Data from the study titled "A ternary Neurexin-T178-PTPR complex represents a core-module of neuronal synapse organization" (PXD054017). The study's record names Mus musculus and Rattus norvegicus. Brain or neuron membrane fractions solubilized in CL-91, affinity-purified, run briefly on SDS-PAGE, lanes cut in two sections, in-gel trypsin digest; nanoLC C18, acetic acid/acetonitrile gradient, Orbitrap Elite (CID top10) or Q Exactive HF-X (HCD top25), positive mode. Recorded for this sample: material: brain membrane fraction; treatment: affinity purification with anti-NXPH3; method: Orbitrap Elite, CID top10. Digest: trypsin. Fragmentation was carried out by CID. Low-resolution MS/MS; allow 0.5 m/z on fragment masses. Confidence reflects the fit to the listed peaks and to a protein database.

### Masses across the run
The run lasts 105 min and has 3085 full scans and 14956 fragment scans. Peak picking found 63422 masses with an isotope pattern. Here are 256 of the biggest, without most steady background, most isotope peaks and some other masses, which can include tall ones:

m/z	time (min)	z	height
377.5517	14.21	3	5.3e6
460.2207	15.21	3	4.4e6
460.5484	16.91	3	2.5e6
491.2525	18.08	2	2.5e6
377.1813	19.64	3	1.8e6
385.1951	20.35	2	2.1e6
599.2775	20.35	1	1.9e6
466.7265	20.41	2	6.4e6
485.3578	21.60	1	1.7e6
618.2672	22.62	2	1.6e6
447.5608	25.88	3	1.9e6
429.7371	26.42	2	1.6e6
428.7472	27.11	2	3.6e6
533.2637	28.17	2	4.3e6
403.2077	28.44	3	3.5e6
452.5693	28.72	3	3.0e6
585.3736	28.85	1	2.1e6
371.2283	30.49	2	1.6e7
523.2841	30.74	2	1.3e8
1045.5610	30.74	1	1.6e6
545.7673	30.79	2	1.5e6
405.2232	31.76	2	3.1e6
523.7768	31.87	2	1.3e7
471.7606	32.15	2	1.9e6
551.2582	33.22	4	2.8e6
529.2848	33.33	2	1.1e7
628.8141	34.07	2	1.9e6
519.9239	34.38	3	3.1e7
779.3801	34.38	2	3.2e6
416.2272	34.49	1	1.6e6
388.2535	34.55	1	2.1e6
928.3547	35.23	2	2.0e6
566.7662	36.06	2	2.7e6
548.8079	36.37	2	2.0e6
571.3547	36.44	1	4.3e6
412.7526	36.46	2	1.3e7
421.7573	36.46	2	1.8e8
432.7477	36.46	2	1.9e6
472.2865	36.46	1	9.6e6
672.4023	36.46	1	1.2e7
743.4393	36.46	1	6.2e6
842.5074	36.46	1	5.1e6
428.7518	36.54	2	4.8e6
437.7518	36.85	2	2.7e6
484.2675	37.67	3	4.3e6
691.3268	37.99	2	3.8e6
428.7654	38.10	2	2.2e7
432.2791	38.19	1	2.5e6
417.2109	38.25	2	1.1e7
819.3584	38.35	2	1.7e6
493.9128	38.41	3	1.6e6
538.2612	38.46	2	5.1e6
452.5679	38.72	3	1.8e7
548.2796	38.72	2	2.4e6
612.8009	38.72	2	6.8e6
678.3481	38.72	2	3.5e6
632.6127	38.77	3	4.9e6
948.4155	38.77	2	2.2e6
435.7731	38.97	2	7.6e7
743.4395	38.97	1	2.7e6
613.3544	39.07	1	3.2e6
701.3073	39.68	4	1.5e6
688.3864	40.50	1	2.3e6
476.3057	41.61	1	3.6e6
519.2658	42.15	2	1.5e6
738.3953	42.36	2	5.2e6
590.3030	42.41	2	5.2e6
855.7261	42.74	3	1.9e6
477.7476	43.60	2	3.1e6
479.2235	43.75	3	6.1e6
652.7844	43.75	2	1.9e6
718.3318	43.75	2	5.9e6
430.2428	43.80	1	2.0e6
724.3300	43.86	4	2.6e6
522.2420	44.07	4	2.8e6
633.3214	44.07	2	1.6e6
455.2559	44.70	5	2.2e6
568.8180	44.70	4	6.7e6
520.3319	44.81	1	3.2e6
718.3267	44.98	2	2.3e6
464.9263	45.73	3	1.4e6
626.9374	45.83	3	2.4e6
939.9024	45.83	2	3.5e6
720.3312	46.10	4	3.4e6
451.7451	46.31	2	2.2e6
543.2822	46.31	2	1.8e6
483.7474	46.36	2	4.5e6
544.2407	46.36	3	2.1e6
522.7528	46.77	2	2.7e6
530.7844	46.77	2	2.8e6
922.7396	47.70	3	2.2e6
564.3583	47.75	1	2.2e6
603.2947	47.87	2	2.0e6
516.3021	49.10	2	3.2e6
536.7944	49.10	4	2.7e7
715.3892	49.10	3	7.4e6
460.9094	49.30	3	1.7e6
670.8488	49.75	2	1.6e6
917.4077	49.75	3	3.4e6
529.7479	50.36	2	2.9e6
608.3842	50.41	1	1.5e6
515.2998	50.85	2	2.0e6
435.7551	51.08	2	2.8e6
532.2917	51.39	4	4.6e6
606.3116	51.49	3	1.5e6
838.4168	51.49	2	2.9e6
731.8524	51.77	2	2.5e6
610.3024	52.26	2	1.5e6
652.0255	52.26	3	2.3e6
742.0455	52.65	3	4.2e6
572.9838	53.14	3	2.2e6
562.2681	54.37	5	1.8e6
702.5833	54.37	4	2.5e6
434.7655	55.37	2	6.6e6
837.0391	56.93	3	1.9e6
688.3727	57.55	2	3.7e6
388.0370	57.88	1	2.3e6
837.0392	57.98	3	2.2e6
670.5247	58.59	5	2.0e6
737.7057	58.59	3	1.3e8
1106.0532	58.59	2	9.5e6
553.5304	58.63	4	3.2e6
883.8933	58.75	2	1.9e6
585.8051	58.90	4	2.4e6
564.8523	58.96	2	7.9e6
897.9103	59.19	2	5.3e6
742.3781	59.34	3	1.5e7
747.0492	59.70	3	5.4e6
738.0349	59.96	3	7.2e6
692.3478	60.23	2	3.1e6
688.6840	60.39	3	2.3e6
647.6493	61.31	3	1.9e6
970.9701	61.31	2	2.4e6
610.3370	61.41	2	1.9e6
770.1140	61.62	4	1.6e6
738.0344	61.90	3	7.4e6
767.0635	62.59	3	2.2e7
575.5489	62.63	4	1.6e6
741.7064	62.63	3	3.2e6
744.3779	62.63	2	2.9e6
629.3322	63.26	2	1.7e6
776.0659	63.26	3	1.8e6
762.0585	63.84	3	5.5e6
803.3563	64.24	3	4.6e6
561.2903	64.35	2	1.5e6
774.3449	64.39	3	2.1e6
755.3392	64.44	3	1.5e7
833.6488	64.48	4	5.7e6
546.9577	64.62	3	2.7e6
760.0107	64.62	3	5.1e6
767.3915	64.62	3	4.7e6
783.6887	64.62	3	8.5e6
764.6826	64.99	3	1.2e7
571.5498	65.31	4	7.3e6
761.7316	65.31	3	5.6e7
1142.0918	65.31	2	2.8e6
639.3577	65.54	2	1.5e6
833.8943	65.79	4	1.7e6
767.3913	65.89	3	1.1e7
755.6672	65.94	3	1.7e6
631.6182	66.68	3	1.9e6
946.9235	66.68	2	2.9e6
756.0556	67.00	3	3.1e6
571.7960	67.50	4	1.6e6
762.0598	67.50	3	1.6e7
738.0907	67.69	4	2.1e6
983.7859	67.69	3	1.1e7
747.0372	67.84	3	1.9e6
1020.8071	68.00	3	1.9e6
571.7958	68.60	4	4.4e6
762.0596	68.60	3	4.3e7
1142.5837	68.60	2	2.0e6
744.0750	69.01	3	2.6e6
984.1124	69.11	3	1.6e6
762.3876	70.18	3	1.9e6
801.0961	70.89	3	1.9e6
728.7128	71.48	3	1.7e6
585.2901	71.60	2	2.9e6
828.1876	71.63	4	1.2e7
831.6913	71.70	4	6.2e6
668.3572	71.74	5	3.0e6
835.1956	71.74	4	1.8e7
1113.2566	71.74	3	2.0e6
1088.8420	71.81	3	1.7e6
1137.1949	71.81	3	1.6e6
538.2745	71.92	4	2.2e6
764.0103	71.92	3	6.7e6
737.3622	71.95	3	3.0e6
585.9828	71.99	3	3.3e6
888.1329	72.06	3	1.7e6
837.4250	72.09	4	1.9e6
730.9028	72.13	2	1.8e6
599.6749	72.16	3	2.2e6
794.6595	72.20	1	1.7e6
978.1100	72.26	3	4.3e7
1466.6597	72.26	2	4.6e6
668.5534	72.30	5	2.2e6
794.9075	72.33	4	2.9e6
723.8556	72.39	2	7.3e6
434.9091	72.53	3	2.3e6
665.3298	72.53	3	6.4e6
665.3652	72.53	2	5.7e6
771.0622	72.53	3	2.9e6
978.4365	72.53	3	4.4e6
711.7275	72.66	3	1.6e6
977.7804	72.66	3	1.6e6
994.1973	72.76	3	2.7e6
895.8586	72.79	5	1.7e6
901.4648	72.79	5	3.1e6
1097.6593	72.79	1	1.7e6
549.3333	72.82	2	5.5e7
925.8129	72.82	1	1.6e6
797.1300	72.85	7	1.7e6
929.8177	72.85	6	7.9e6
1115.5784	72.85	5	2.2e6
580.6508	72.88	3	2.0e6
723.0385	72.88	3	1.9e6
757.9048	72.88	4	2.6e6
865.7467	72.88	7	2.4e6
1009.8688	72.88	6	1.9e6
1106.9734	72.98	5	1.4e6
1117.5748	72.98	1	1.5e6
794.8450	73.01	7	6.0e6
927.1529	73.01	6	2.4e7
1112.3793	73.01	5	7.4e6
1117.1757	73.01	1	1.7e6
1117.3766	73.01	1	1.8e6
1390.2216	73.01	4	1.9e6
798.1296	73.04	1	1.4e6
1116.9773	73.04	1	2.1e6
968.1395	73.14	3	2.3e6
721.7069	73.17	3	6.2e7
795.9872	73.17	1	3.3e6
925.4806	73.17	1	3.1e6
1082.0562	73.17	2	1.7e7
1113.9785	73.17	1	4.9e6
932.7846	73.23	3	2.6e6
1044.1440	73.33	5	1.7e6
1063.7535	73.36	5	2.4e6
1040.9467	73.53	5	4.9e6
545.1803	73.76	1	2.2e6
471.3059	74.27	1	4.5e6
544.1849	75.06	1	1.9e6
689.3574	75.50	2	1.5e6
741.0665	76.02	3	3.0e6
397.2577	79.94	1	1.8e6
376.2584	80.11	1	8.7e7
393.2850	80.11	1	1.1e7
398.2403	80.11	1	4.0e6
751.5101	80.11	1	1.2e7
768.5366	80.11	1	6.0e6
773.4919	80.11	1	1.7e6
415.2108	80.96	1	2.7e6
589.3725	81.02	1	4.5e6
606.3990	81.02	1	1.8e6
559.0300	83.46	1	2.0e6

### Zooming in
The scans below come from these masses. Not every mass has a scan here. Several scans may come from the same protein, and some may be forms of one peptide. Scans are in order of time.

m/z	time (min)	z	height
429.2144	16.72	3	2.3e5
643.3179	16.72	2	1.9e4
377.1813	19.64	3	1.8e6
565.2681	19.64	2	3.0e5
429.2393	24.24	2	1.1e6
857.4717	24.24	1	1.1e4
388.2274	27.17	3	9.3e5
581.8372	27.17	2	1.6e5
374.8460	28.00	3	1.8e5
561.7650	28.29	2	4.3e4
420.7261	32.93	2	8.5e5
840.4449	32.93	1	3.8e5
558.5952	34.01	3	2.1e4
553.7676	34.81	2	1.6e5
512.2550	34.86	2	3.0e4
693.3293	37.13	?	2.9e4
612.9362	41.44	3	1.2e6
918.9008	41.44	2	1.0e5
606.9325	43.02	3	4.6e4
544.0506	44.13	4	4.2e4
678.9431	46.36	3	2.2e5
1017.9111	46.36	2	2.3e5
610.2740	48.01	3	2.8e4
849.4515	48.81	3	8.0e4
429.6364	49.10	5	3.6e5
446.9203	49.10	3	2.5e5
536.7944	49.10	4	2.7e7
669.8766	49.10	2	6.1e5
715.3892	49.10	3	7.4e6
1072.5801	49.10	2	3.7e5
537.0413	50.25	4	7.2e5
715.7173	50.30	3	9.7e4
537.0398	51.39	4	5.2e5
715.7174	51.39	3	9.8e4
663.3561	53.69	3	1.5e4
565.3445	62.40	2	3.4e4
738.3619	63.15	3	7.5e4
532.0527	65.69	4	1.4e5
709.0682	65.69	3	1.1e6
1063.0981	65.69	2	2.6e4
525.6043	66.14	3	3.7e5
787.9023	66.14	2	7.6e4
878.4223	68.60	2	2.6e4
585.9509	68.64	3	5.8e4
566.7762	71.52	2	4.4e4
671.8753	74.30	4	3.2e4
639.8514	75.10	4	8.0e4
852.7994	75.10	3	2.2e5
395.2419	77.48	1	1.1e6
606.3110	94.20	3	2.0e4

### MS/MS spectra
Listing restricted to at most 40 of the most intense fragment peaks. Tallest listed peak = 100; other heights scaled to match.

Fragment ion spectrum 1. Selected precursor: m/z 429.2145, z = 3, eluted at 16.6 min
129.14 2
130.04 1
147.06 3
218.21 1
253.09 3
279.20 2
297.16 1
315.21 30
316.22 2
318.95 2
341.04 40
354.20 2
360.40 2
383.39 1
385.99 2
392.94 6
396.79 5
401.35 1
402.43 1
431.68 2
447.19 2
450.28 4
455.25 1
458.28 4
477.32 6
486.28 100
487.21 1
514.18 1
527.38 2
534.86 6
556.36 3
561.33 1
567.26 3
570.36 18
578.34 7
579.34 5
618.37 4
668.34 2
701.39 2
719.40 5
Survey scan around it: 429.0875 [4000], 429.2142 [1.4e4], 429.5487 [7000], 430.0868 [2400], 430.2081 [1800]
Ion assignments:
  147.06 y1
  315.21 y3
  458.28 b4
  477.32 b8-H2O 2+
  486.28 b8 2+
  534.86 b9 2+
  556.36 y10-H2O 2+
  567.26 y5
  570.36 b10 2+
  618.37 b5
  668.34 y6
  719.40 b6
Interpretation: RTSLC(+57.02)THDPAK [confident, 99%]

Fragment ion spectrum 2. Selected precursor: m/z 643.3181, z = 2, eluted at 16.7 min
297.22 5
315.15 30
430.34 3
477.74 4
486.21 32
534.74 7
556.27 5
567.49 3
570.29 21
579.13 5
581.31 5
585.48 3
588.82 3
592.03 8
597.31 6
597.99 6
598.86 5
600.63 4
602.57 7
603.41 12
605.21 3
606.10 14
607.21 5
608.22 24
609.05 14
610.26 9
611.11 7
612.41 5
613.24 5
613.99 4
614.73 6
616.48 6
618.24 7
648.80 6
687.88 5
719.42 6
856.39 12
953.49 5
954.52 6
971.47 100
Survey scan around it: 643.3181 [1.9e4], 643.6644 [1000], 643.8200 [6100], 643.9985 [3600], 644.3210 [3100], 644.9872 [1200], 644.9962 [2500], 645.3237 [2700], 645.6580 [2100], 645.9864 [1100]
The same neutral mass as scan 1, at another charge and at about the same time. Shared peaks include scan 1's b5, b6, b8 2+, b10 2+ and y3.
Ion assignments:
  297.22 y3-H2O
  315.15 y3
  486.21 b8 2+
  570.29 b10 2+
  618.24 b5
  719.42 b6
  856.39 b7
  953.49 b8-H2O
  971.47 b8
Interpretation: RTSLC(+57.02)THDPAK [confident, 99%]

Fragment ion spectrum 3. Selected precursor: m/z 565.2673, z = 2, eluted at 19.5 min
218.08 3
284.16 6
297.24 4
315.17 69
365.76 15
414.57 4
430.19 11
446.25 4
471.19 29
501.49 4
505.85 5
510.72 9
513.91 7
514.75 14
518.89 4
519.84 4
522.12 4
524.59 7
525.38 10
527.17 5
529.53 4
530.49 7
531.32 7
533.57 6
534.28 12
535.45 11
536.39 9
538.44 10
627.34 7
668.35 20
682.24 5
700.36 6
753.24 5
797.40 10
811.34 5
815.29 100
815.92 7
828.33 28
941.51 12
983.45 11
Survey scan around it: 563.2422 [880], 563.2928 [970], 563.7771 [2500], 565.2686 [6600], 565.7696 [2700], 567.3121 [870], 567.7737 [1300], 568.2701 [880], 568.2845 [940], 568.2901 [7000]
Compared with scan 2, this peptide measures about 156.10 Da lighter. Recurring here: scan 2's y3. Shifted by that mass: scan 2's b7 to 700.36 (b6 here), b8 to 815.29 (b7 here).
Ion assignments:
  218.08 y2
  297.24 y3-H2O
  315.17 y3
  414.57 y7 2+
  430.19 y4
  471.19 y8 2+
  514.75 y9 2+
  668.35 y6
  682.24 b6-H2O
  700.36 b6
  797.40 b7-H2O
  811.34 y7-NH3
  815.29 b7
  828.33 y7
  941.51 y8
  983.45 b9
Interpretation: TSLC(+57.02)THDPAK [confident, 99%]

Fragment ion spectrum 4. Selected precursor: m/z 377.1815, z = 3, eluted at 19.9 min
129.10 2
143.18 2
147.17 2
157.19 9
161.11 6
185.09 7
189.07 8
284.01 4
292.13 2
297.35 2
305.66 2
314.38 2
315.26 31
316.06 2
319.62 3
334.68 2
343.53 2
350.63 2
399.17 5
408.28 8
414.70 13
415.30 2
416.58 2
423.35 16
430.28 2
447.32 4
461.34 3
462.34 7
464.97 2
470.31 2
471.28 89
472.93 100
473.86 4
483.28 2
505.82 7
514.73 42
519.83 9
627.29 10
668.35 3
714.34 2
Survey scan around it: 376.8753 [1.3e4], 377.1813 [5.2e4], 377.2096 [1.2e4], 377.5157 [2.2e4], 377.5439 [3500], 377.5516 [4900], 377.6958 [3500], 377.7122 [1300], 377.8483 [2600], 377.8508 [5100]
Same neutral mass as scan 3, at another charge and at about the same time. Shared peaks include that scan's y3, y4, y6, y7 2+, y8 2+ and y9 2+.
Ion assignments:
  147.17 y1
  161.11 a2
  189.07 b2
  315.26 y3
  350.63 b6 2+
  408.28 b7 2+
  414.70 y7 2+
  430.28 y4
  471.28 y8 2+
  514.73 y9 2+
  668.35 y6
Interpretation: TSLC(+57.02)THDPAK [confident, 99%]

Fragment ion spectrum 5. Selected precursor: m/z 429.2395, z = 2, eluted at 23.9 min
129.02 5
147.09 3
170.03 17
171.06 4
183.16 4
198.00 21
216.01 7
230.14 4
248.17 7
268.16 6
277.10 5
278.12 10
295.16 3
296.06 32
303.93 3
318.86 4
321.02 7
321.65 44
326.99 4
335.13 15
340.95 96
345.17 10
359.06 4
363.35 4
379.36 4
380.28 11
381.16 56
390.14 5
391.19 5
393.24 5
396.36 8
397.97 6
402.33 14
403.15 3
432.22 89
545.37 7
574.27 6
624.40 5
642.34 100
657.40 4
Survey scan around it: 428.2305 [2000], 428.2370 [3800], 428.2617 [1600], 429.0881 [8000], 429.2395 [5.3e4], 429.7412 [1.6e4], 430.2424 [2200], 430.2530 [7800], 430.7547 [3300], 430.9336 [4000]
Ion assignments:
  129.02 y1-H2O
  147.09 y1
  198.00 b2-H2O
  216.01 b2
  230.14 y2-H2O
  248.17 y2
  295.16 b3-H2O
  296.06 b3-NH3
  321.65 y6 2+
  335.13 y3
  432.22 y4
  545.37 y5
  624.40 y6-H2O
  642.34 y6
Interpretation: QSPLPSTK [confident, 99%]

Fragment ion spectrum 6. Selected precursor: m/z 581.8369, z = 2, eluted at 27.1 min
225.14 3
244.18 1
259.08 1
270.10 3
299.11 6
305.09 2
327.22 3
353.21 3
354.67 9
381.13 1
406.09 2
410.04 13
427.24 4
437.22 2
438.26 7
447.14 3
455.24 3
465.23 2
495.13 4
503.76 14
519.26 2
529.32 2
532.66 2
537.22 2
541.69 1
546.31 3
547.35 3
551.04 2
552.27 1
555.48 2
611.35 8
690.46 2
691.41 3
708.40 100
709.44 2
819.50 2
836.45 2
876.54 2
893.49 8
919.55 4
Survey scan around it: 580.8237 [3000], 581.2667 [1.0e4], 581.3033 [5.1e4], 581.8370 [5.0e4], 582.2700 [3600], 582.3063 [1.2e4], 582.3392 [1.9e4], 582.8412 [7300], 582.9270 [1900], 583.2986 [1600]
Ion assignments:
  244.18 y2
  270.10 b3
  299.11 a4
  327.22 b4
  354.67 y6 2+
  427.24 a5
  437.22 b5-H2O
  438.26 b5-NH3
  455.24 b5
  503.76 y9 2+
  611.35 y5
  691.41 y6-NH3
  708.40 y6
  709.44 y6 M+1
  876.54 y8-NH3
  893.49 y8
  919.55 b9
Interpretation: GVLGQPPNRPK [confident, 99%]

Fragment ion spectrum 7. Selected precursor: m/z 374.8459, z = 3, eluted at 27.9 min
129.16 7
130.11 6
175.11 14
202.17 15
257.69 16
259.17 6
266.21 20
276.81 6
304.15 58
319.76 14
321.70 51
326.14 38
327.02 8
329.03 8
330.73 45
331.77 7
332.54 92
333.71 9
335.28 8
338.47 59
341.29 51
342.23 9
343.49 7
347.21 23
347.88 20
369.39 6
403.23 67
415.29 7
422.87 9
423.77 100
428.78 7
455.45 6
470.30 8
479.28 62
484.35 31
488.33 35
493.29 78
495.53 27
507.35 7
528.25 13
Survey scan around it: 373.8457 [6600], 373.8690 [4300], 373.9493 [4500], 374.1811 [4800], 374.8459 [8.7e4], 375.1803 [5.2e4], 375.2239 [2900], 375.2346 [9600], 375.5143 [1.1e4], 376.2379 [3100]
Ion assignments:
  175.11 y1
  202.17 y3 2+
  259.17 b2-H2O
  266.21 y4 2+
  304.15 y2
  326.14 y7 3+
  330.73 y5 2+
  403.23 y3
  423.77 y6 2+
  488.33 y7 2+
Interpretation: M(+15.99)EWEKVER [confident, 99%]

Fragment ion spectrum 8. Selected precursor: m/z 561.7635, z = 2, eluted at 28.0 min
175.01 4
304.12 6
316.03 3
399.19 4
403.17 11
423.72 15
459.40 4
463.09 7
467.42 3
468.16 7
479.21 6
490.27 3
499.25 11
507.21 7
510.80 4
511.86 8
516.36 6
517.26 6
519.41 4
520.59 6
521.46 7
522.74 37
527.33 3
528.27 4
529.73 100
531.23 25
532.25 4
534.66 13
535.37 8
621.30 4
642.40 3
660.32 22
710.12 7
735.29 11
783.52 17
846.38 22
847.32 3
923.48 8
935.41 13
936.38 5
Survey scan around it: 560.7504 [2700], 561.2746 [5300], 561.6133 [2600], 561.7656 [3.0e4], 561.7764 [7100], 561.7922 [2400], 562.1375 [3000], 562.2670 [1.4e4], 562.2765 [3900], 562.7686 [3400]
The same neutral mass as scan 7, at another charge and at about the same time. Shared peaks include that scan's y1, y2, y3 and y6 2+.
Ion assignments:
  175.01 y1
  304.12 y2
  403.17 y3
  423.72 y6 2+
  463.09 b3
  479.21 y7-H2O 2+
  531.23 y4
  532.25 y4 M+1
  642.40 y5-H2O
  660.32 y5
  846.38 y6
  847.32 y6 M+1
Interpretation: M(+15.99)EWEKVER [confident, 99%]

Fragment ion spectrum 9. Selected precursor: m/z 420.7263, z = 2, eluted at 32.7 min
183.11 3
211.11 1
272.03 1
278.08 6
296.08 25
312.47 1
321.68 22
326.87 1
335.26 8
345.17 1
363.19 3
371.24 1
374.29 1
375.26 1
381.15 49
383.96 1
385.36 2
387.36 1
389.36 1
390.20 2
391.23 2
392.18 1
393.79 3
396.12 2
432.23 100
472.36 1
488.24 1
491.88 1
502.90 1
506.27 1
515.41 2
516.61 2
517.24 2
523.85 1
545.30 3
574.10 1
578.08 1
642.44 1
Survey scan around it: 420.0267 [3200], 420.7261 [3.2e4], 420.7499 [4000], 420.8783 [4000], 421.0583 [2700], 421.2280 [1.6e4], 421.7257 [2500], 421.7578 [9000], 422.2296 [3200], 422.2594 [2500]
Against scan 5, the neutral mass is about 17.03 Da lighter. Recurring here: scan 5's y3, y4, y5 and y6 2+.
Ion assignments:
  278.08 b3-H2O
  296.08 b3
  321.68 y6 2+
  335.26 y3
  391.23 b4-H2O
  432.23 y4
  545.30 y5
Interpretation: (-17.03)-QSPLPSTK [confident, 99%]

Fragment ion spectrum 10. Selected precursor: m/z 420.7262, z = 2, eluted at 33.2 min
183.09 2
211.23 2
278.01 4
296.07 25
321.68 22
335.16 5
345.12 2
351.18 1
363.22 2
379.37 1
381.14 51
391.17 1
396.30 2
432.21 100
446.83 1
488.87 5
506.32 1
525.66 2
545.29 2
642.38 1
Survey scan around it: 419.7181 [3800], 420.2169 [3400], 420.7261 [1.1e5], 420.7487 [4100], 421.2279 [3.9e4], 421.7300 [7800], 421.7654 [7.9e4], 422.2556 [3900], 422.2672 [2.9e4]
The same precursor as scan 9. The peaks in common include that scan's b3, y3, y4, y5 and y6 2+.
Ion assignments:
  278.01 b3-H2O
  296.07 b3
  321.68 y6 2+
  335.16 y3
  391.17 b4-H2O
  432.21 y4
  545.29 y5
Interpretation: (-17.03)-QSPLPSTK [confident, 99%]

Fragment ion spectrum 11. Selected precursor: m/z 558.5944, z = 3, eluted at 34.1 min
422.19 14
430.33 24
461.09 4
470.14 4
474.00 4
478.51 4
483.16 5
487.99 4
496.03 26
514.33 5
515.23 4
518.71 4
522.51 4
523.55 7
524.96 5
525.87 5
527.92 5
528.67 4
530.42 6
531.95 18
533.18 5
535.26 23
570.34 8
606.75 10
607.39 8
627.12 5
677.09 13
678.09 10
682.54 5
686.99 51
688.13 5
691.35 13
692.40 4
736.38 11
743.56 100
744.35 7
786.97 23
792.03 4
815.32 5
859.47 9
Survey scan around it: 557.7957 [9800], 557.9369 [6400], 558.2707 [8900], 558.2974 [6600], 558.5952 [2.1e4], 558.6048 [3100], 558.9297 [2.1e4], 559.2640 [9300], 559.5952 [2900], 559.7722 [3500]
Against scan 4, the neutral mass is about 544.24 Da heavier. Moved by the same mass, divided by the ion's charge: scan 4's y1 to 691.35 (y5 here), y3 to 859.47 (y7 here), y7 2+ to 686.99 (y11 2+ here), y8 2+ to 743.56 (y12 2+ here), y9 2+ to 786.97 (y13 2+ here).
Ion assignments:
  422.19 y3
  430.33 y7 2+
  496.03 y12 3+
  535.26 y4
  570.34 b10 2+
  606.75 y10 2+
  686.99 y11 2+
  691.35 y5
  692.40 y5 M+1
  743.56 y12 2+
  786.97 y13 2+
  815.32 b7
  859.47 y7
Interpretation: TSLC(+57.02)THDPAK(+27.99)IC(+57.02)SR [fairly confident, 90%]

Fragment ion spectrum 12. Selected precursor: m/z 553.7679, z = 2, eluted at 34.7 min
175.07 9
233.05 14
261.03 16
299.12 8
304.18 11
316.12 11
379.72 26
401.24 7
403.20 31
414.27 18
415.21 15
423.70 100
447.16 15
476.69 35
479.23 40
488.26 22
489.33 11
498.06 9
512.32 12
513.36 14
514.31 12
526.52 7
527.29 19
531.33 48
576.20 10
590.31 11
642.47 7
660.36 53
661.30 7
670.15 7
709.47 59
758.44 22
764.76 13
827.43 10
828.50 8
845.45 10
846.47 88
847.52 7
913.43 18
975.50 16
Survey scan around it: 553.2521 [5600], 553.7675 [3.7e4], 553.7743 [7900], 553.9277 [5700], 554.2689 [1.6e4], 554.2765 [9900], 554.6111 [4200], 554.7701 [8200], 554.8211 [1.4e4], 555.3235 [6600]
Relative to scan 8, the neutral mass is about 15.99 Da lighter. Shared peaks include that scan's y1, y2, y3, y4, y5, y6 and y6 2+. Shifted by that mass: scan 8's b3 to 447.16.
Ion assignments:
  175.07 y1
  233.05 a2
  261.03 b2
  304.18 y2
  403.20 y3
  423.70 y6 2+
  447.16 b3
  479.23 y7-H2O 2+
  488.26 y7 2+
  513.36 y4-H2O
  531.33 y4
  576.20 b4
  642.47 y5-H2O
  660.36 y5
  661.30 y5 M+1
  846.47 y6
  847.52 y6 M+1
  975.50 y7
Interpretation: MEWEKVER [confident, 99%]

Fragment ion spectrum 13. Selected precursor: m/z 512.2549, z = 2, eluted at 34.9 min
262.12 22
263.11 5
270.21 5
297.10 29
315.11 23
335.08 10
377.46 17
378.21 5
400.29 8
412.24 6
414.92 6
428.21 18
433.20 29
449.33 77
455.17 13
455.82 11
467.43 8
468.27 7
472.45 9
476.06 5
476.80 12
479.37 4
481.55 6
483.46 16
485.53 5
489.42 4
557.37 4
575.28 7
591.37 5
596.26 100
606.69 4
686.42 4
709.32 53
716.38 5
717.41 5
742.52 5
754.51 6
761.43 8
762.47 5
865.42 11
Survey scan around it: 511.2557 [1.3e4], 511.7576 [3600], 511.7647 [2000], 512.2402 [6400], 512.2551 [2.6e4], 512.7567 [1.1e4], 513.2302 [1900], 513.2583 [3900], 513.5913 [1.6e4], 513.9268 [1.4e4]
Ion assignments:
  297.10 b3-H2O
  315.11 b3
  335.08 y2
  400.29 a4
  428.21 b4
  433.20 y6 2+
  449.33 y3
  476.80 y7 2+
  557.37 b5-H2O
  575.28 b5
  596.26 y4
  709.32 y5
  865.42 y6
Interpretation: ASK(+27.99)IFNC(+57.02)R [fairly confident, 90%]

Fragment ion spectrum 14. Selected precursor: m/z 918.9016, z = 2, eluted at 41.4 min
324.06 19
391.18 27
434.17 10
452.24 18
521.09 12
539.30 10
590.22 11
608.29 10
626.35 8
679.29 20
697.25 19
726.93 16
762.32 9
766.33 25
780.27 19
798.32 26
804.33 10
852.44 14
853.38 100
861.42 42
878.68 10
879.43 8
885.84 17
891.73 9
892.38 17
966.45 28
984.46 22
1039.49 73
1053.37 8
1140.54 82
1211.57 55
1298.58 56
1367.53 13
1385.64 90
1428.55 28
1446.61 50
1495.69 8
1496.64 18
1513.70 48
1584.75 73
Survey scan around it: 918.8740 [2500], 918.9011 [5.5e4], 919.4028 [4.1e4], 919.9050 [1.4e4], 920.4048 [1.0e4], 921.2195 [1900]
Ion assignments:
  324.06 b3
  391.18 y3
  434.17 b4-H2O
  452.24 b4
  521.09 b5-H2O
  539.30 b5
  608.29 b6-H2O
  626.35 b6
  679.29 b7-H2O
  697.25 b7
  766.33 y6
  780.27 b8-H2O
  798.32 b8
  852.44 y15-H2O 2+
  853.38 y7
  861.42 y15 2+
  966.45 b9-H2O
  984.46 b9
  1039.49 y8
  1053.37 b10-H2O
  1140.54 y9
  1211.57 y10
  1298.58 y11
  1367.53 y12-H2O
  1385.64 y12
  1428.55 b13-H2O
  1446.61 b13
  1495.69 y13-H2O
  1496.64 y13-NH3
  1513.70 y13
  1584.75 y14
Interpretation: DHAQSSATWSC(+57.02)SQPFK [confident, 99%]

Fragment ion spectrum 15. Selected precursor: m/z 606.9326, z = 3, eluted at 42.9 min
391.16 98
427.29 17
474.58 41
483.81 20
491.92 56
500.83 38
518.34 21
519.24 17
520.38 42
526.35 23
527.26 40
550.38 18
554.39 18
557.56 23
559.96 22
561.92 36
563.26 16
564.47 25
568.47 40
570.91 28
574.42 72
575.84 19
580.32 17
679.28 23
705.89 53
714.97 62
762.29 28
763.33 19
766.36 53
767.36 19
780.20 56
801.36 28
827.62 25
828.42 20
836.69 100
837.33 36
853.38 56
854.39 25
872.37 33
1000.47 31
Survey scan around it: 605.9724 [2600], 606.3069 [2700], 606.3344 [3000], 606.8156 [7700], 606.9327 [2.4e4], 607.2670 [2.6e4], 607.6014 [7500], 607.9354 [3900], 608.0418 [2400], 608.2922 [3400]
Ion assignments:
  391.16 y3
  427.29 y7 2+
  483.81 b9 2+
  518.34 b10-H2O 2+
  520.38 y8 2+
  527.26 b10 2+
  570.91 y9 2+
  679.28 b7
  714.97 b13 2+
  762.29 b8-H2O
  766.36 y6
  767.36 y6 M+1
  780.20 b8
  836.69 b15 2+
  853.38 y7
  854.39 y7 M+1
Interpretation: D(-18.01)HAQSSATWSC(+57.02)SQPFK [doubtful, 35%]; or DHAQS(-18.01)SATWSC(+57.02)SQPFK [doubtful, 20%]; or DHAQSS(-18.01)ATWSC(+57.02)SQPFK [doubtful, 20%]; or DHAQSSAT(-18.01)WSC(+57.02)SQPFK [doubtful, 10%]
Localization is not certain.

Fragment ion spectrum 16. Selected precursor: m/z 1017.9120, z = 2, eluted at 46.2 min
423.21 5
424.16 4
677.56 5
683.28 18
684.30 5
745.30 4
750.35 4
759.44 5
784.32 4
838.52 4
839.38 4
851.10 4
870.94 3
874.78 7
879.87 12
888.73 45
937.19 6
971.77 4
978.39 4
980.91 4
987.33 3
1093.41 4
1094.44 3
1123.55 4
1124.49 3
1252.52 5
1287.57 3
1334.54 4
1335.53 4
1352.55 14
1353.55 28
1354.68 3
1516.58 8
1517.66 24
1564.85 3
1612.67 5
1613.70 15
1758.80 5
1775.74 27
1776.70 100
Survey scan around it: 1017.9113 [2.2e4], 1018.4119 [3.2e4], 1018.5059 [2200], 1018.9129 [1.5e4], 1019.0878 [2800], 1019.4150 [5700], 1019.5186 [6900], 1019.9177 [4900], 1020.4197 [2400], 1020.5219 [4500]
Ion assignments:
  423.21 y4
  683.28 y6
  684.30 y6 M+1
  784.32 y7
  888.73 y15 2+ or b14 2+
  1123.55 y10
  1334.54 b11-H2O
  1335.53 b11-NH3
  1352.55 b11
  1612.67 b13
  1775.74 y15 or b14
Interpretation: VC(+57.02)PDYNYHSDTPYYPSG [fairly confident, 90%]

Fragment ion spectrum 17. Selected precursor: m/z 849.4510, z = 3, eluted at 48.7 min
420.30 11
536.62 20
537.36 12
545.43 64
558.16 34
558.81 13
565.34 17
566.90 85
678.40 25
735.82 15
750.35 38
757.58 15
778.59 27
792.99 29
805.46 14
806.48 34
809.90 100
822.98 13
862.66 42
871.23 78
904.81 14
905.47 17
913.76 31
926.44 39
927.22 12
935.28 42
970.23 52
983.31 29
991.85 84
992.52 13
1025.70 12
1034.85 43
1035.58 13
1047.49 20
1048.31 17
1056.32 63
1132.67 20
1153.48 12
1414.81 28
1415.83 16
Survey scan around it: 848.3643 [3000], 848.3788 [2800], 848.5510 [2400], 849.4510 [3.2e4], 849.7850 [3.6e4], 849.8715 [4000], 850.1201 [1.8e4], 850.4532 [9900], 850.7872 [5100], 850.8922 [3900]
Ion assignments:
  420.30 y4
  537.36 a6
  565.34 b6
  566.90 y10 2+
  678.40 b7
  750.35 y7
  792.99 y22 3+
  806.48 b8
  871.23 y16 2+
  935.28 y17 2+
  991.85 y18 2+
  1056.32 y19 2+
  1132.67 y10
  1153.48 y21 2+
  1414.81 b14
  1415.83 b14 M+1
Interpretation: VAAGHELQPLAIVDQ(+0.98)RPSSRASSR [doubtful, 30%]

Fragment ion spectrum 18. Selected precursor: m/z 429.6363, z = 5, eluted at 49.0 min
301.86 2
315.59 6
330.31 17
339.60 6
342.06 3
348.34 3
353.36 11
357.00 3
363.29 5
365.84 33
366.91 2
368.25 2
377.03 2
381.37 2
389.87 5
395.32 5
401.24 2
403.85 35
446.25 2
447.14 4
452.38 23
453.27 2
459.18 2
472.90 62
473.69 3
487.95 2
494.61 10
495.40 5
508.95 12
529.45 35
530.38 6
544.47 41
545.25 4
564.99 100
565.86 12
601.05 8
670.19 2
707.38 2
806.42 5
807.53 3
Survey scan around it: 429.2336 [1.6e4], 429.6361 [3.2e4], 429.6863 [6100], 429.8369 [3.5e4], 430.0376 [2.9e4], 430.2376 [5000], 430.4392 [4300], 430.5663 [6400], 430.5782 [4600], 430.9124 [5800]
Ion assignments:
  365.84 y6 2+
  403.85 b8 2+
  446.25 y4
  452.38 b9 2+
  472.90 y8 2+
  508.95 b10 2+
  529.45 y9 2+
  544.47 b11 2+
  564.99 y10 2+
  601.05 b12 2+
  806.42 b8
  807.53 b8 M+1
Interpretation: VAAGHELQPLAIVDQRPSSR [confident, 99%]

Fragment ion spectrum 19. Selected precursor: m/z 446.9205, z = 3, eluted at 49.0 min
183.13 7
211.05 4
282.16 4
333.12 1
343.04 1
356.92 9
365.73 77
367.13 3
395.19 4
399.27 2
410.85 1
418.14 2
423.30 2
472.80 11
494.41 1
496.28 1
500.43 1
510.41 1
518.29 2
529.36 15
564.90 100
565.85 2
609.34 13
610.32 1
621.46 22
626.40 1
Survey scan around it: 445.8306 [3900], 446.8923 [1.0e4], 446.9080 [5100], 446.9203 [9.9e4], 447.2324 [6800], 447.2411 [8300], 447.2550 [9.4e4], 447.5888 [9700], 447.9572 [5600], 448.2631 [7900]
Relative to scan 18, the neutral mass is about 805.41 Da lighter. The two peak together, so the shorter may have broken off the longer in the ion source. Shared peaks include scan 18's y6 2+, y8 2+, y9 2+ and y10 2+.
Ion assignments:
  183.13 a2
  211.05 b2
  282.16 b3
  356.92 y6-H2O 2+
  365.73 y6 2+
  395.19 b4
  423.30 y7 2+
  472.80 y8 2+
  529.36 y9 2+
  564.90 y10 2+
  609.34 b6
  610.32 b6 M+1
  621.46 y11 2+
Interpretation: PLAIVDQRPSSR [confident, 99%]

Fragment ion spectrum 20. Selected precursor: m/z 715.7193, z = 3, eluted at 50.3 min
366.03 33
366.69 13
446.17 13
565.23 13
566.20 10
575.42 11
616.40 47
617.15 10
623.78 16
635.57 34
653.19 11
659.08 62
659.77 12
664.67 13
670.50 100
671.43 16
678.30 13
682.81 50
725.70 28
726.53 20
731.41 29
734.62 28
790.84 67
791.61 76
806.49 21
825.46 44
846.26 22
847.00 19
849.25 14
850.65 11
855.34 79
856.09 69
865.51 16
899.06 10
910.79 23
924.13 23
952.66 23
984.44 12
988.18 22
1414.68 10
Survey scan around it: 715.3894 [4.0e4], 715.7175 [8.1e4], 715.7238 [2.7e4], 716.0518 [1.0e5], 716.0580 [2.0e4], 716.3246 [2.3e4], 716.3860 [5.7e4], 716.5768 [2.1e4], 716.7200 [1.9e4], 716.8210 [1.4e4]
Ion assignments:
  446.17 y4
  565.23 b6 or y10 2+
  616.40 y16 3+
  635.57 y17 3+
  659.08 y18 3+
  670.50 y12 2+
  678.30 b7
  682.81 y19 3+
  731.41 y6
  734.62 y13 2+
  790.84 y14 2+
  806.49 b8
  846.26 y7
  850.65 b16 2+
  855.34 y15 2+
  899.06 b17 2+
  924.13 y16 2+
  952.66 y17 2+
  988.18 y18 2+
  1414.68 b14
Interpretation: VAAGHELQPLAIVDQ(+0.98)RPSSR [confident, 98%]

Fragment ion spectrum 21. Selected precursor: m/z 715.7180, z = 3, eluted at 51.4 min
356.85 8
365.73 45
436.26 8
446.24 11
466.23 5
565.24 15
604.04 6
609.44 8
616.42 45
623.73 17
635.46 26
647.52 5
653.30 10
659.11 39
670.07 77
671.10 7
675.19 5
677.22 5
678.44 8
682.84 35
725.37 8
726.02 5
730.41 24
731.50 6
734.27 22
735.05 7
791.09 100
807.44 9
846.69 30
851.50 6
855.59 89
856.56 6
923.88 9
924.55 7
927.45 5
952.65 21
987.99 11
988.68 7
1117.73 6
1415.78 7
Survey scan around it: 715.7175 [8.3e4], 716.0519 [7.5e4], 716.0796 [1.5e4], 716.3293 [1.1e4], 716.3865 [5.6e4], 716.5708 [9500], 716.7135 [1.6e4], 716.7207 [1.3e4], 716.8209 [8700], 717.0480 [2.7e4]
The same precursor as scan 20. A modification may sit on another residue here, which would move the fragments between the two sites. The peaks in common include that scan's y15 2+, y16 2+, y16 3+, y17 2+, y17 3+, y18 2+, y18 3+ and y19 3+.
Ion assignments:
  356.85 y6-H2O 2+
  365.73 y6 2+
  436.26 b5
  446.24 y4
  565.24 b6
  616.42 y16 3+
  635.46 y17 3+
  659.11 y18 3+
  670.07 y12 2+
  678.44 b7
  682.84 y19 3+
  725.37 y13-H2O 2+
  730.41 y6
  731.50 y6 M+1
  734.27 y13 2+
  791.09 y14 2+
  807.44 b8
  846.69 y15-H2O 2+
  855.59 y15 2+
  923.88 y16 2+
  927.45 y8-NH3
  952.65 y17 2+
  987.99 y18 2+
  1415.78 b14
Interpretation: VAAGHELQ(+0.98)PLAIVDQRPSSR [fairly confident, 85%]

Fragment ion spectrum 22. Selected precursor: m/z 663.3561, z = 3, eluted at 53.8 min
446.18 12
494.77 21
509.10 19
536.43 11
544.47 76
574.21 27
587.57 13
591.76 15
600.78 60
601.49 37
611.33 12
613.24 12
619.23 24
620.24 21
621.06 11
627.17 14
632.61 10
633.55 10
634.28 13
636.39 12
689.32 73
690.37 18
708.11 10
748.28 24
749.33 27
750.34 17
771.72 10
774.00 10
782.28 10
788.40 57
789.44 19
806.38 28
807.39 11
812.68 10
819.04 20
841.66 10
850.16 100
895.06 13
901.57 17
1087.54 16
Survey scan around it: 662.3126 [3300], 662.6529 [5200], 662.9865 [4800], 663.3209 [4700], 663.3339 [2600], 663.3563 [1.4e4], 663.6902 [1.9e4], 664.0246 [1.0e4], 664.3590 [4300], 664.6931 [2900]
Relative to scan 18, the neutral mass is about 156.10 Da lighter. Shared peaks include scan 18's b8, b10 2+, b11 2+ and b12 2+.
Ion assignments:
  446.18 y4
  509.10 b10 2+
  544.47 b11 2+
  574.21 y5
  591.76 y11 2+ or b12-H2O 2+
  600.78 b12 2+
  689.32 y6
  690.37 y6 M+1
  708.11 b14 2+
  788.40 y7
  789.44 y7 M+1
  806.38 b8
  807.39 b8 M+1
  850.16 b16 2+
  901.57 y8
  1087.54 b11
Interpretation: VAAGHELQPLAIVDQRPSS [fairly confident, 90%]

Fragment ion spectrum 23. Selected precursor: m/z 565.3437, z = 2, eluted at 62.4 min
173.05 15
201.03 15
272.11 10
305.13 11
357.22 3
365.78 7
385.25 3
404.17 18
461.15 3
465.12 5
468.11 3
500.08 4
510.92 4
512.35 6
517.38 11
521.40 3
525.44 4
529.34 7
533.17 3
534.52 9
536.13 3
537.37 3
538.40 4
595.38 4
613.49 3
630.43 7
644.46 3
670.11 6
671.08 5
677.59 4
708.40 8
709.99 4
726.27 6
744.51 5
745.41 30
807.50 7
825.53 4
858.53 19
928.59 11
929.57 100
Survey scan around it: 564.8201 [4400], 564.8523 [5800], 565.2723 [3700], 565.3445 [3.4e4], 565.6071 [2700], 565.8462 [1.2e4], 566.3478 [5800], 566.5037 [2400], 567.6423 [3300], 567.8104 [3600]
Ion assignments:
  173.05 a2
  201.03 b2
  272.11 b3
  305.13 y3
  357.22 a4
  385.25 b4
  404.17 y4
  517.38 y5
  595.38 b6-H2O
  630.43 y6
  708.40 b7-H2O
  726.27 b7
  745.41 y7
  807.50 b8-H2O
  825.53 b8
  858.53 y8
  929.57 y9
Interpretation: TVALN(+0.98)LLVTGK [confident, 99%]

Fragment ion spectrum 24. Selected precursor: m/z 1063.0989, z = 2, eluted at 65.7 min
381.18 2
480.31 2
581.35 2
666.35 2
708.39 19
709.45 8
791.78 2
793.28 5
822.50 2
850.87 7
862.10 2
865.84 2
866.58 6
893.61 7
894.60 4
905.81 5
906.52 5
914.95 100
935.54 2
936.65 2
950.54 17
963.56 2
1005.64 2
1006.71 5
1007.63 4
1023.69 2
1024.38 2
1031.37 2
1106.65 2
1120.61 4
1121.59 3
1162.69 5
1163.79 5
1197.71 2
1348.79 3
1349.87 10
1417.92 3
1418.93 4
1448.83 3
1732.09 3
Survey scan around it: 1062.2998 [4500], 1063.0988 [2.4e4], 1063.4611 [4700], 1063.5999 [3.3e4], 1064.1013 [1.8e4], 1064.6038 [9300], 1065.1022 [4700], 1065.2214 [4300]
Compared with scan 6, the neutral mass is about 962.52 Da heavier. Shared peaks include scan 6's y6 and y8. Moved by the same mass: scan 6's b5 to 1417.92 (b14 here).
Ion assignments:
  708.39 y6
  709.45 y6 M+1
  893.61 y8
  894.60 y8 M+1
  914.95 y17 2+
  935.54 a9
  963.56 b9
  1006.71 y9
  1007.63 y9 M+1
  1162.69 y11
  1348.79 y12
  1417.92 b14
Interpretation: LLAPPGEVWGVLGQPPNRPK [fairly confident, 90%]

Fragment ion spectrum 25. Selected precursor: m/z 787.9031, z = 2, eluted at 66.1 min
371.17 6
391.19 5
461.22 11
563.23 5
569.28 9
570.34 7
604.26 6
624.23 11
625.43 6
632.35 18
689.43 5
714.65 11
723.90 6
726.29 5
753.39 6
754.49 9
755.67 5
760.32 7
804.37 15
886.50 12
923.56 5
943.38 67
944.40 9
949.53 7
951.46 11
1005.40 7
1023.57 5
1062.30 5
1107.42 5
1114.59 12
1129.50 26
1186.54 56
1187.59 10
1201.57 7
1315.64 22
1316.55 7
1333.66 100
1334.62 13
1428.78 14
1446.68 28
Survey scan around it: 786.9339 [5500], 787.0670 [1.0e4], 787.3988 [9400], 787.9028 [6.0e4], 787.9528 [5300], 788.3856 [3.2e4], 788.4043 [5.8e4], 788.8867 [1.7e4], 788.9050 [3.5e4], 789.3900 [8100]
Ion assignments:
  371.17 b3-H2O
  461.22 y4
  604.26 a5
  624.23 y5
  625.43 y5 M+1
  632.35 b5
  689.43 b6
  723.90 y12 2+
  753.39 y6-H2O
  804.37 b7
  886.50 y7
  923.56 a8
  943.38 y8
  944.40 y8 M+1
  951.46 b8
  1114.59 b9
  1129.50 y9
  1186.54 y10
  1187.59 y10 M+1
  1201.57 b10
  1315.64 b11
  1333.66 y11
  1334.62 y11 M+1
  1428.78 b12
  1446.68 y12
Interpretation: KIFGWGDFYSNIK [confident, 99%]

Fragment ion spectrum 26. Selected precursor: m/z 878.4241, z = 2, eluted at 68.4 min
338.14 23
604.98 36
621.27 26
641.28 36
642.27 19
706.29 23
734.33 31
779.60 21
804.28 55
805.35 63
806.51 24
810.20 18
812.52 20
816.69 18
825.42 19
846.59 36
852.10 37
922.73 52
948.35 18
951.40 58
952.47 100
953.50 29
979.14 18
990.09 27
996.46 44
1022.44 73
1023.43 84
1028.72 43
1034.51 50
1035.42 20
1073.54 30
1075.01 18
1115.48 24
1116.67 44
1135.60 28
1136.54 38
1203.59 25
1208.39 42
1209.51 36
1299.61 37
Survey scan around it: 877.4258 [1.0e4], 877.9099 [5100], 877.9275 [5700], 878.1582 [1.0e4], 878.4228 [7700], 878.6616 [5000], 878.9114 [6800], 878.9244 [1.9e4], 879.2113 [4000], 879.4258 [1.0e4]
Ion assignments:
  338.14 y2
  621.27 b5
  641.28 y5
  642.27 y5 M+1
  706.29 a6
  734.33 b6
  779.60 y12 2+
  804.28 y6
  805.35 b7
  806.51 b7 M+1
  951.40 y7
  952.47 b8
  953.50 b8 M+1
  1022.44 y8
  1115.48 b9
  1135.60 y9
Interpretation: VVC(+57.02)VYIAFYSTDYR [confident, 99%]

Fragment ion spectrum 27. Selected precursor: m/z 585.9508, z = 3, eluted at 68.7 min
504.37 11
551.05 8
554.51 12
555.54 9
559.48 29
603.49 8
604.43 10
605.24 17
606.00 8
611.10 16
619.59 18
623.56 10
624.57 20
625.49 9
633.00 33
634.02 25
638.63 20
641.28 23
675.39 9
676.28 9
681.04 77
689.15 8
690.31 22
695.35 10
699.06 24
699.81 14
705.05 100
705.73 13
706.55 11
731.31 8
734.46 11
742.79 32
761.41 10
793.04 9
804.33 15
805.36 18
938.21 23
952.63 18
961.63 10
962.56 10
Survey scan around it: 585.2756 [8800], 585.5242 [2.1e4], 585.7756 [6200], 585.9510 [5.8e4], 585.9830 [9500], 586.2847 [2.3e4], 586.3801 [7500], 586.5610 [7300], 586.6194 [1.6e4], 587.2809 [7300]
Same neutral mass as scan 26, in a different charge state and at about the same time. Recurring here: scan 26's b6, b7, b8, y5 and y6.
Ion assignments:
  641.28 y5
  734.46 b6
  804.33 y6
  805.36 b7
  952.63 b8
Interpretation: VVC(+57.02)VYIAFYSTDYR [fairly confident, 90%]

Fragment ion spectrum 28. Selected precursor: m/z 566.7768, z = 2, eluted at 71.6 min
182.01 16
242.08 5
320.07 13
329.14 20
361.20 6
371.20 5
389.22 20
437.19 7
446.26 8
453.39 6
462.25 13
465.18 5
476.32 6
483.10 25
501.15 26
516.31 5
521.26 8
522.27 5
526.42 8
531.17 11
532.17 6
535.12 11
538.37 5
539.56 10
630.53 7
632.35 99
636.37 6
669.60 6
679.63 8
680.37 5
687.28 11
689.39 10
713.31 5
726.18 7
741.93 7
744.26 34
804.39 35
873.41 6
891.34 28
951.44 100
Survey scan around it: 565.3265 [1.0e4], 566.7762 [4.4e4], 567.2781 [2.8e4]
Compared with scan 25, the neutral mass is about 442.25 Da lighter. Shared peaks include scan 25's b5, b6, b7 and b8. Shifted by that mass: that scan's y5 to 182.01 (y1 here), y8 to 501.15 (y4 here), y9 to 687.28 (y5 here), y10 to 744.26 (y6 here), y11 to 891.34 (y7 here).
Ion assignments:
  182.01 y1
  242.08 b2
  329.14 y2
  361.20 a3
  371.20 b3-H2O
  389.22 b3
  446.26 b4
  483.10 y4-H2O
  501.15 y4
  632.35 b5
  687.28 y5
  689.39 b6
  726.18 y6-H2O
  744.26 y6
  804.39 b7
  873.41 y7-H2O
  891.34 y7
  951.44 b8
Interpretation: KIFGWGDFY [confident, 99%]

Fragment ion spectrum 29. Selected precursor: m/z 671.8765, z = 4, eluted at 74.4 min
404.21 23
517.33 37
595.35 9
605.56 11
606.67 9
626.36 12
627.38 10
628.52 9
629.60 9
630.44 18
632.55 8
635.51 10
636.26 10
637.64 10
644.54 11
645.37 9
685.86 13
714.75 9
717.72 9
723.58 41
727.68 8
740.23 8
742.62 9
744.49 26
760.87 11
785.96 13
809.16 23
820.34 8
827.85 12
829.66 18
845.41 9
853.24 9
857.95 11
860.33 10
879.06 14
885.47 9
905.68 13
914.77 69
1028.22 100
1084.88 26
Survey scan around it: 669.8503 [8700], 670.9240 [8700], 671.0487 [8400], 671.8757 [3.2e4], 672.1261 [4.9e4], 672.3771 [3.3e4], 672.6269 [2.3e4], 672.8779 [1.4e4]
Against scan 23, this peptide measures about 1554.80 Da heavier. Shared peaks include that scan's y4, y5 and y6.
Ion assignments:
  404.21 y4
  517.33 y5
  630.44 y6
  723.58 b19 3+
  742.62 y14 2+
  744.49 y7
  785.96 y15 2+
  829.66 b14 2+
  879.06 b15 2+
  905.68 b16-H2O 2+
  914.77 b16 2+
  1028.22 b18 2+
  1084.88 b19 2+
Interpretation: KIFGWGDFYSNIKTVALNLLVTGK [confident, 99%]

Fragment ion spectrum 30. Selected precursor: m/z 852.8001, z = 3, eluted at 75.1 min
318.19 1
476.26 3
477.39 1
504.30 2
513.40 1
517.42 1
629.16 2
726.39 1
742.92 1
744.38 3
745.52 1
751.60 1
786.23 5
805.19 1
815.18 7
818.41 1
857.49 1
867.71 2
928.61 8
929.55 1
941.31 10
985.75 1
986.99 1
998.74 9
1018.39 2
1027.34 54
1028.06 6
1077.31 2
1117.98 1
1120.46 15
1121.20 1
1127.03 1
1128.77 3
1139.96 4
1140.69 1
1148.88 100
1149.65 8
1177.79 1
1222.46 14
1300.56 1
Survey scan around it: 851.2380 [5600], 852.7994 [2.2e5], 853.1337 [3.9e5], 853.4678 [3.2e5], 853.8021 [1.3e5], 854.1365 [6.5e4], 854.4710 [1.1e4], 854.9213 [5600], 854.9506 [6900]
Ion assignments:
  476.26 a4
  629.16 y12 2+
  744.38 y7
  745.52 y7 M+1
  786.23 y15 2+
  867.71 y16 2+
  928.61 y9
  929.55 y9 M+1
  941.31 y17 2+
  998.74 y18 2+
  1027.34 y19 2+
  1120.46 y20 2+
  1128.77 y11
  1148.88 y21 2+
  1222.46 y22 2+
Interpretation: IFGWGDFYSNIKTVALNLLVTGK [confident, 99%]

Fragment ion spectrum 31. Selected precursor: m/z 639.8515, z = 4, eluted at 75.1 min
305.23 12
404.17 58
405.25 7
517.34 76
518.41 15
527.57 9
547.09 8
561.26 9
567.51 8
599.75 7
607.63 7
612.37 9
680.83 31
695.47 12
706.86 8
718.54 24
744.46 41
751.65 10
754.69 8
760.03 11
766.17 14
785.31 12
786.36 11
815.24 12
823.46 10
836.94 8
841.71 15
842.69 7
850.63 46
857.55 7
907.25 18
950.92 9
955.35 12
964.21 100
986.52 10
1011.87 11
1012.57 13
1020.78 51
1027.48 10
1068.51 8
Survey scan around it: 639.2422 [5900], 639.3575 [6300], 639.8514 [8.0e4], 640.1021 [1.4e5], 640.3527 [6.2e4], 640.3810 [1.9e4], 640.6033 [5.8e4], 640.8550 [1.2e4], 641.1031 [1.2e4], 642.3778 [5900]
Against scan 29, the neutral mass is about 128.10 Da lighter. The peaks in common include that scan's y4, y5 and y7. Moved by the same mass, divided by the ion's charge: scan 29's b16 2+ to 850.63 (b15 2+ here), b18 2+ to 964.21 (b17 2+ here), b19 2+ to 1020.78 (b18 2+ here).
Ion assignments:
  305.23 y3
  404.17 y4
  405.25 y4 M+1
  517.34 y5
  518.41 y5 M+1
  561.26 b5
  612.37 y6-H2O
  744.46 y7
  815.24 b14 2+ or y22 3+
  823.46 b7
  841.71 b15-H2O 2+
  850.63 b15 2+
  857.55 y8
  907.25 b16 2+
  964.21 b17 2+
  986.52 b8
  1020.78 b18 2+
  1027.48 y10 or y19 2+
Interpretation: IFGWGDFYSNIKTVALNLLVTGK [confident, 99%]

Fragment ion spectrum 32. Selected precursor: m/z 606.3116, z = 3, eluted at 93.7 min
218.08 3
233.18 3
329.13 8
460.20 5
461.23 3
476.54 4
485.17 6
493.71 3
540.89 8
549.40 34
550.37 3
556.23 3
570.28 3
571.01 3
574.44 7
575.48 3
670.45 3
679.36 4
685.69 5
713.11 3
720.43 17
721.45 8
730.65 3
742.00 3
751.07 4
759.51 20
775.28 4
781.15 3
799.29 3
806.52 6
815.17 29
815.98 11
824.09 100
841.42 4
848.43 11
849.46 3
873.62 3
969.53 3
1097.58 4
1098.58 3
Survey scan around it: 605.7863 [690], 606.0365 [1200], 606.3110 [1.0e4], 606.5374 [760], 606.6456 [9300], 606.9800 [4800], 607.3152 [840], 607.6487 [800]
Ion assignments:
  218.08 y2
  329.13 y3-H2O
  460.20 y4
  485.17 b8 2+
  549.40 b9 2+
  679.36 b11 2+
  720.43 y6
  721.45 y6 M+1
  759.51 y12 2+
  815.17 y13-H2O 2+
  824.09 y13 2+
  841.42 b7
  848.43 y7
  849.46 y7 M+1
  873.62 y14 2+
  969.53 b8
  1097.58 b9
  1098.58 b9 M+1
Interpretation: AVEFHQEQQIFIEAK [confident, 99%]

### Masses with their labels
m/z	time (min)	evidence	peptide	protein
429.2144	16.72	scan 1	RTSLC(+57.02)THDPAK	Nxph3
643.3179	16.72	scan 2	RTSLC(+57.02)THDPAK	Nxph3
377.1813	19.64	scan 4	TSLC(+57.02)THDPAK	Nxph3
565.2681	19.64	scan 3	TSLC(+57.02)THDPAK	Nxph3
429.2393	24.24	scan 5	QSPLPSTK	Nxph3
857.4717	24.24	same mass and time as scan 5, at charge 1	QSPLPSTK	Nxph3
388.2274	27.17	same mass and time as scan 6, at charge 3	GVLGQPPNRPK	Nxph3
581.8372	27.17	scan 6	GVLGQPPNRPK	Nxph3
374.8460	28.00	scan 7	M(+15.99)EWEKVER	Nxph3
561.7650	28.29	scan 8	M(+15.99)EWEKVER	Nxph3
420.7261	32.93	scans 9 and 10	(-17.03)-QSPLPSTK	Nxph3
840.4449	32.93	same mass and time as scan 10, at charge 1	(-17.03)-QSPLPSTK	Nxph3
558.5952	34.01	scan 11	TSLC(+57.02)THDPAK(+27.99)IC(+57.02)SR	Nxph3
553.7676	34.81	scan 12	MEWEKVER	Nxph3
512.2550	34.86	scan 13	ASK(+27.99)IFNC(+57.02)R	Nxph3
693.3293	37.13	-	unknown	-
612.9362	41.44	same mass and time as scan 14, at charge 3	DHAQSSATWSC(+57.02)SQPFK	Nxph3
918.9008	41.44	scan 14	DHAQSSATWSC(+57.02)SQPFK	Nxph3
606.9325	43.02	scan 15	D(-18.01)HAQSSATWSC(+57.02)SQPFK (site uncertain)	Nxph3
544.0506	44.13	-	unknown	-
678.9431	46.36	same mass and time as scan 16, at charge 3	VC(+57.02)PDYNYHSDTPYYPSG	Nxph3
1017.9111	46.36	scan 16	VC(+57.02)PDYNYHSDTPYYPSG	Nxph3
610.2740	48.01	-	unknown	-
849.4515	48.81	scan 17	VAAGHELQPLAIVDQ(+0.98)RPSSRASSR (only a guess)	Gja1, if the peptide is right
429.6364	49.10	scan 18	VAAGHELQPLAIVDQRPSSR	Gja1
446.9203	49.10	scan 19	PLAIVDQRPSSR	Gja1
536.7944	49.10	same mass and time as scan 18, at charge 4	VAAGHELQPLAIVDQRPSSR	Gja1
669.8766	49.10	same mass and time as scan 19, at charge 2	PLAIVDQRPSSR	Gja1
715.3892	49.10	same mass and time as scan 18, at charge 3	VAAGHELQPLAIVDQRPSSR	Gja1
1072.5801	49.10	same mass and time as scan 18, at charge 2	VAAGHELQPLAIVDQRPSSR	Gja1
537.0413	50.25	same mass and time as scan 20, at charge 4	VAAGHELQPLAIVDQ(+0.98)RPSSR	Gja1
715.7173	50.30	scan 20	VAAGHELQPLAIVDQ(+0.98)RPSSR	Gja1
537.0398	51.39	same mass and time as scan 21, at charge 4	VAAGHELQ(+0.98)PLAIVDQRPSSR	Gja1
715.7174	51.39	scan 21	VAAGHELQ(+0.98)PLAIVDQRPSSR	Gja1
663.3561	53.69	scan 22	VAAGHELQPLAIVDQRPSS	Gja1
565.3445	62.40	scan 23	TVALN(+0.98)LLVTGK	Nxph3
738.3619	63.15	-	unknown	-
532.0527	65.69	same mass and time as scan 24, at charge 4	LLAPPGEVWGVLGQPPNRPK	Nxph3
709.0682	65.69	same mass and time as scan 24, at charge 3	LLAPPGEVWGVLGQPPNRPK	Nxph3
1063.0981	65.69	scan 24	LLAPPGEVWGVLGQPPNRPK	Nxph3
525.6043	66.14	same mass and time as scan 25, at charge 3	KIFGWGDFYSNIK	Nxph3
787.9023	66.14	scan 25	KIFGWGDFYSNIK	Nxph3
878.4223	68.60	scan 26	VVC(+57.02)VYIAFYSTDYR	Nxph3
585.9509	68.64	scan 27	VVC(+57.02)VYIAFYSTDYR	Nxph3
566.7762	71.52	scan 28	KIFGWGDFY	Nxph3 (or a close relative)
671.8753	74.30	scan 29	KIFGWGDFYSNIKTVALNLLVTGK	Nxph3
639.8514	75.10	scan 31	IFGWGDFYSNIKTVALNLLVTGK	Nxph3
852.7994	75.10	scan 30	IFGWGDFYSNIKTVALNLLVTGK	Nxph3
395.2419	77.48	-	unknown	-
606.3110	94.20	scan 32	AVEFHQEQQIFIEAK	Nxph3

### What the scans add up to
- Scans 1, 2, 3, 4, 5, 6, 7, 8, 9, 10, 11, 12, 13, 14, 15, 16, 23, 24, 25, 26, 27, 28, 29, 30, 31 and 32: 17 peptides of Neurexophilin-3 (Nxph3, Q91VX5). These scans cover residues 68-95, 98-121, 154-184, 187-231 and 236-252 of its 252 residues. 1 of the peptides could also come from a close relative.
- Scans 18, 19, 20, 21 and 22: 3 peptides of Gap junction alpha-1 protein (Gja1, P23242). These scans cover residues 347-366 of its 382 residues. Scan 17 may belong here too.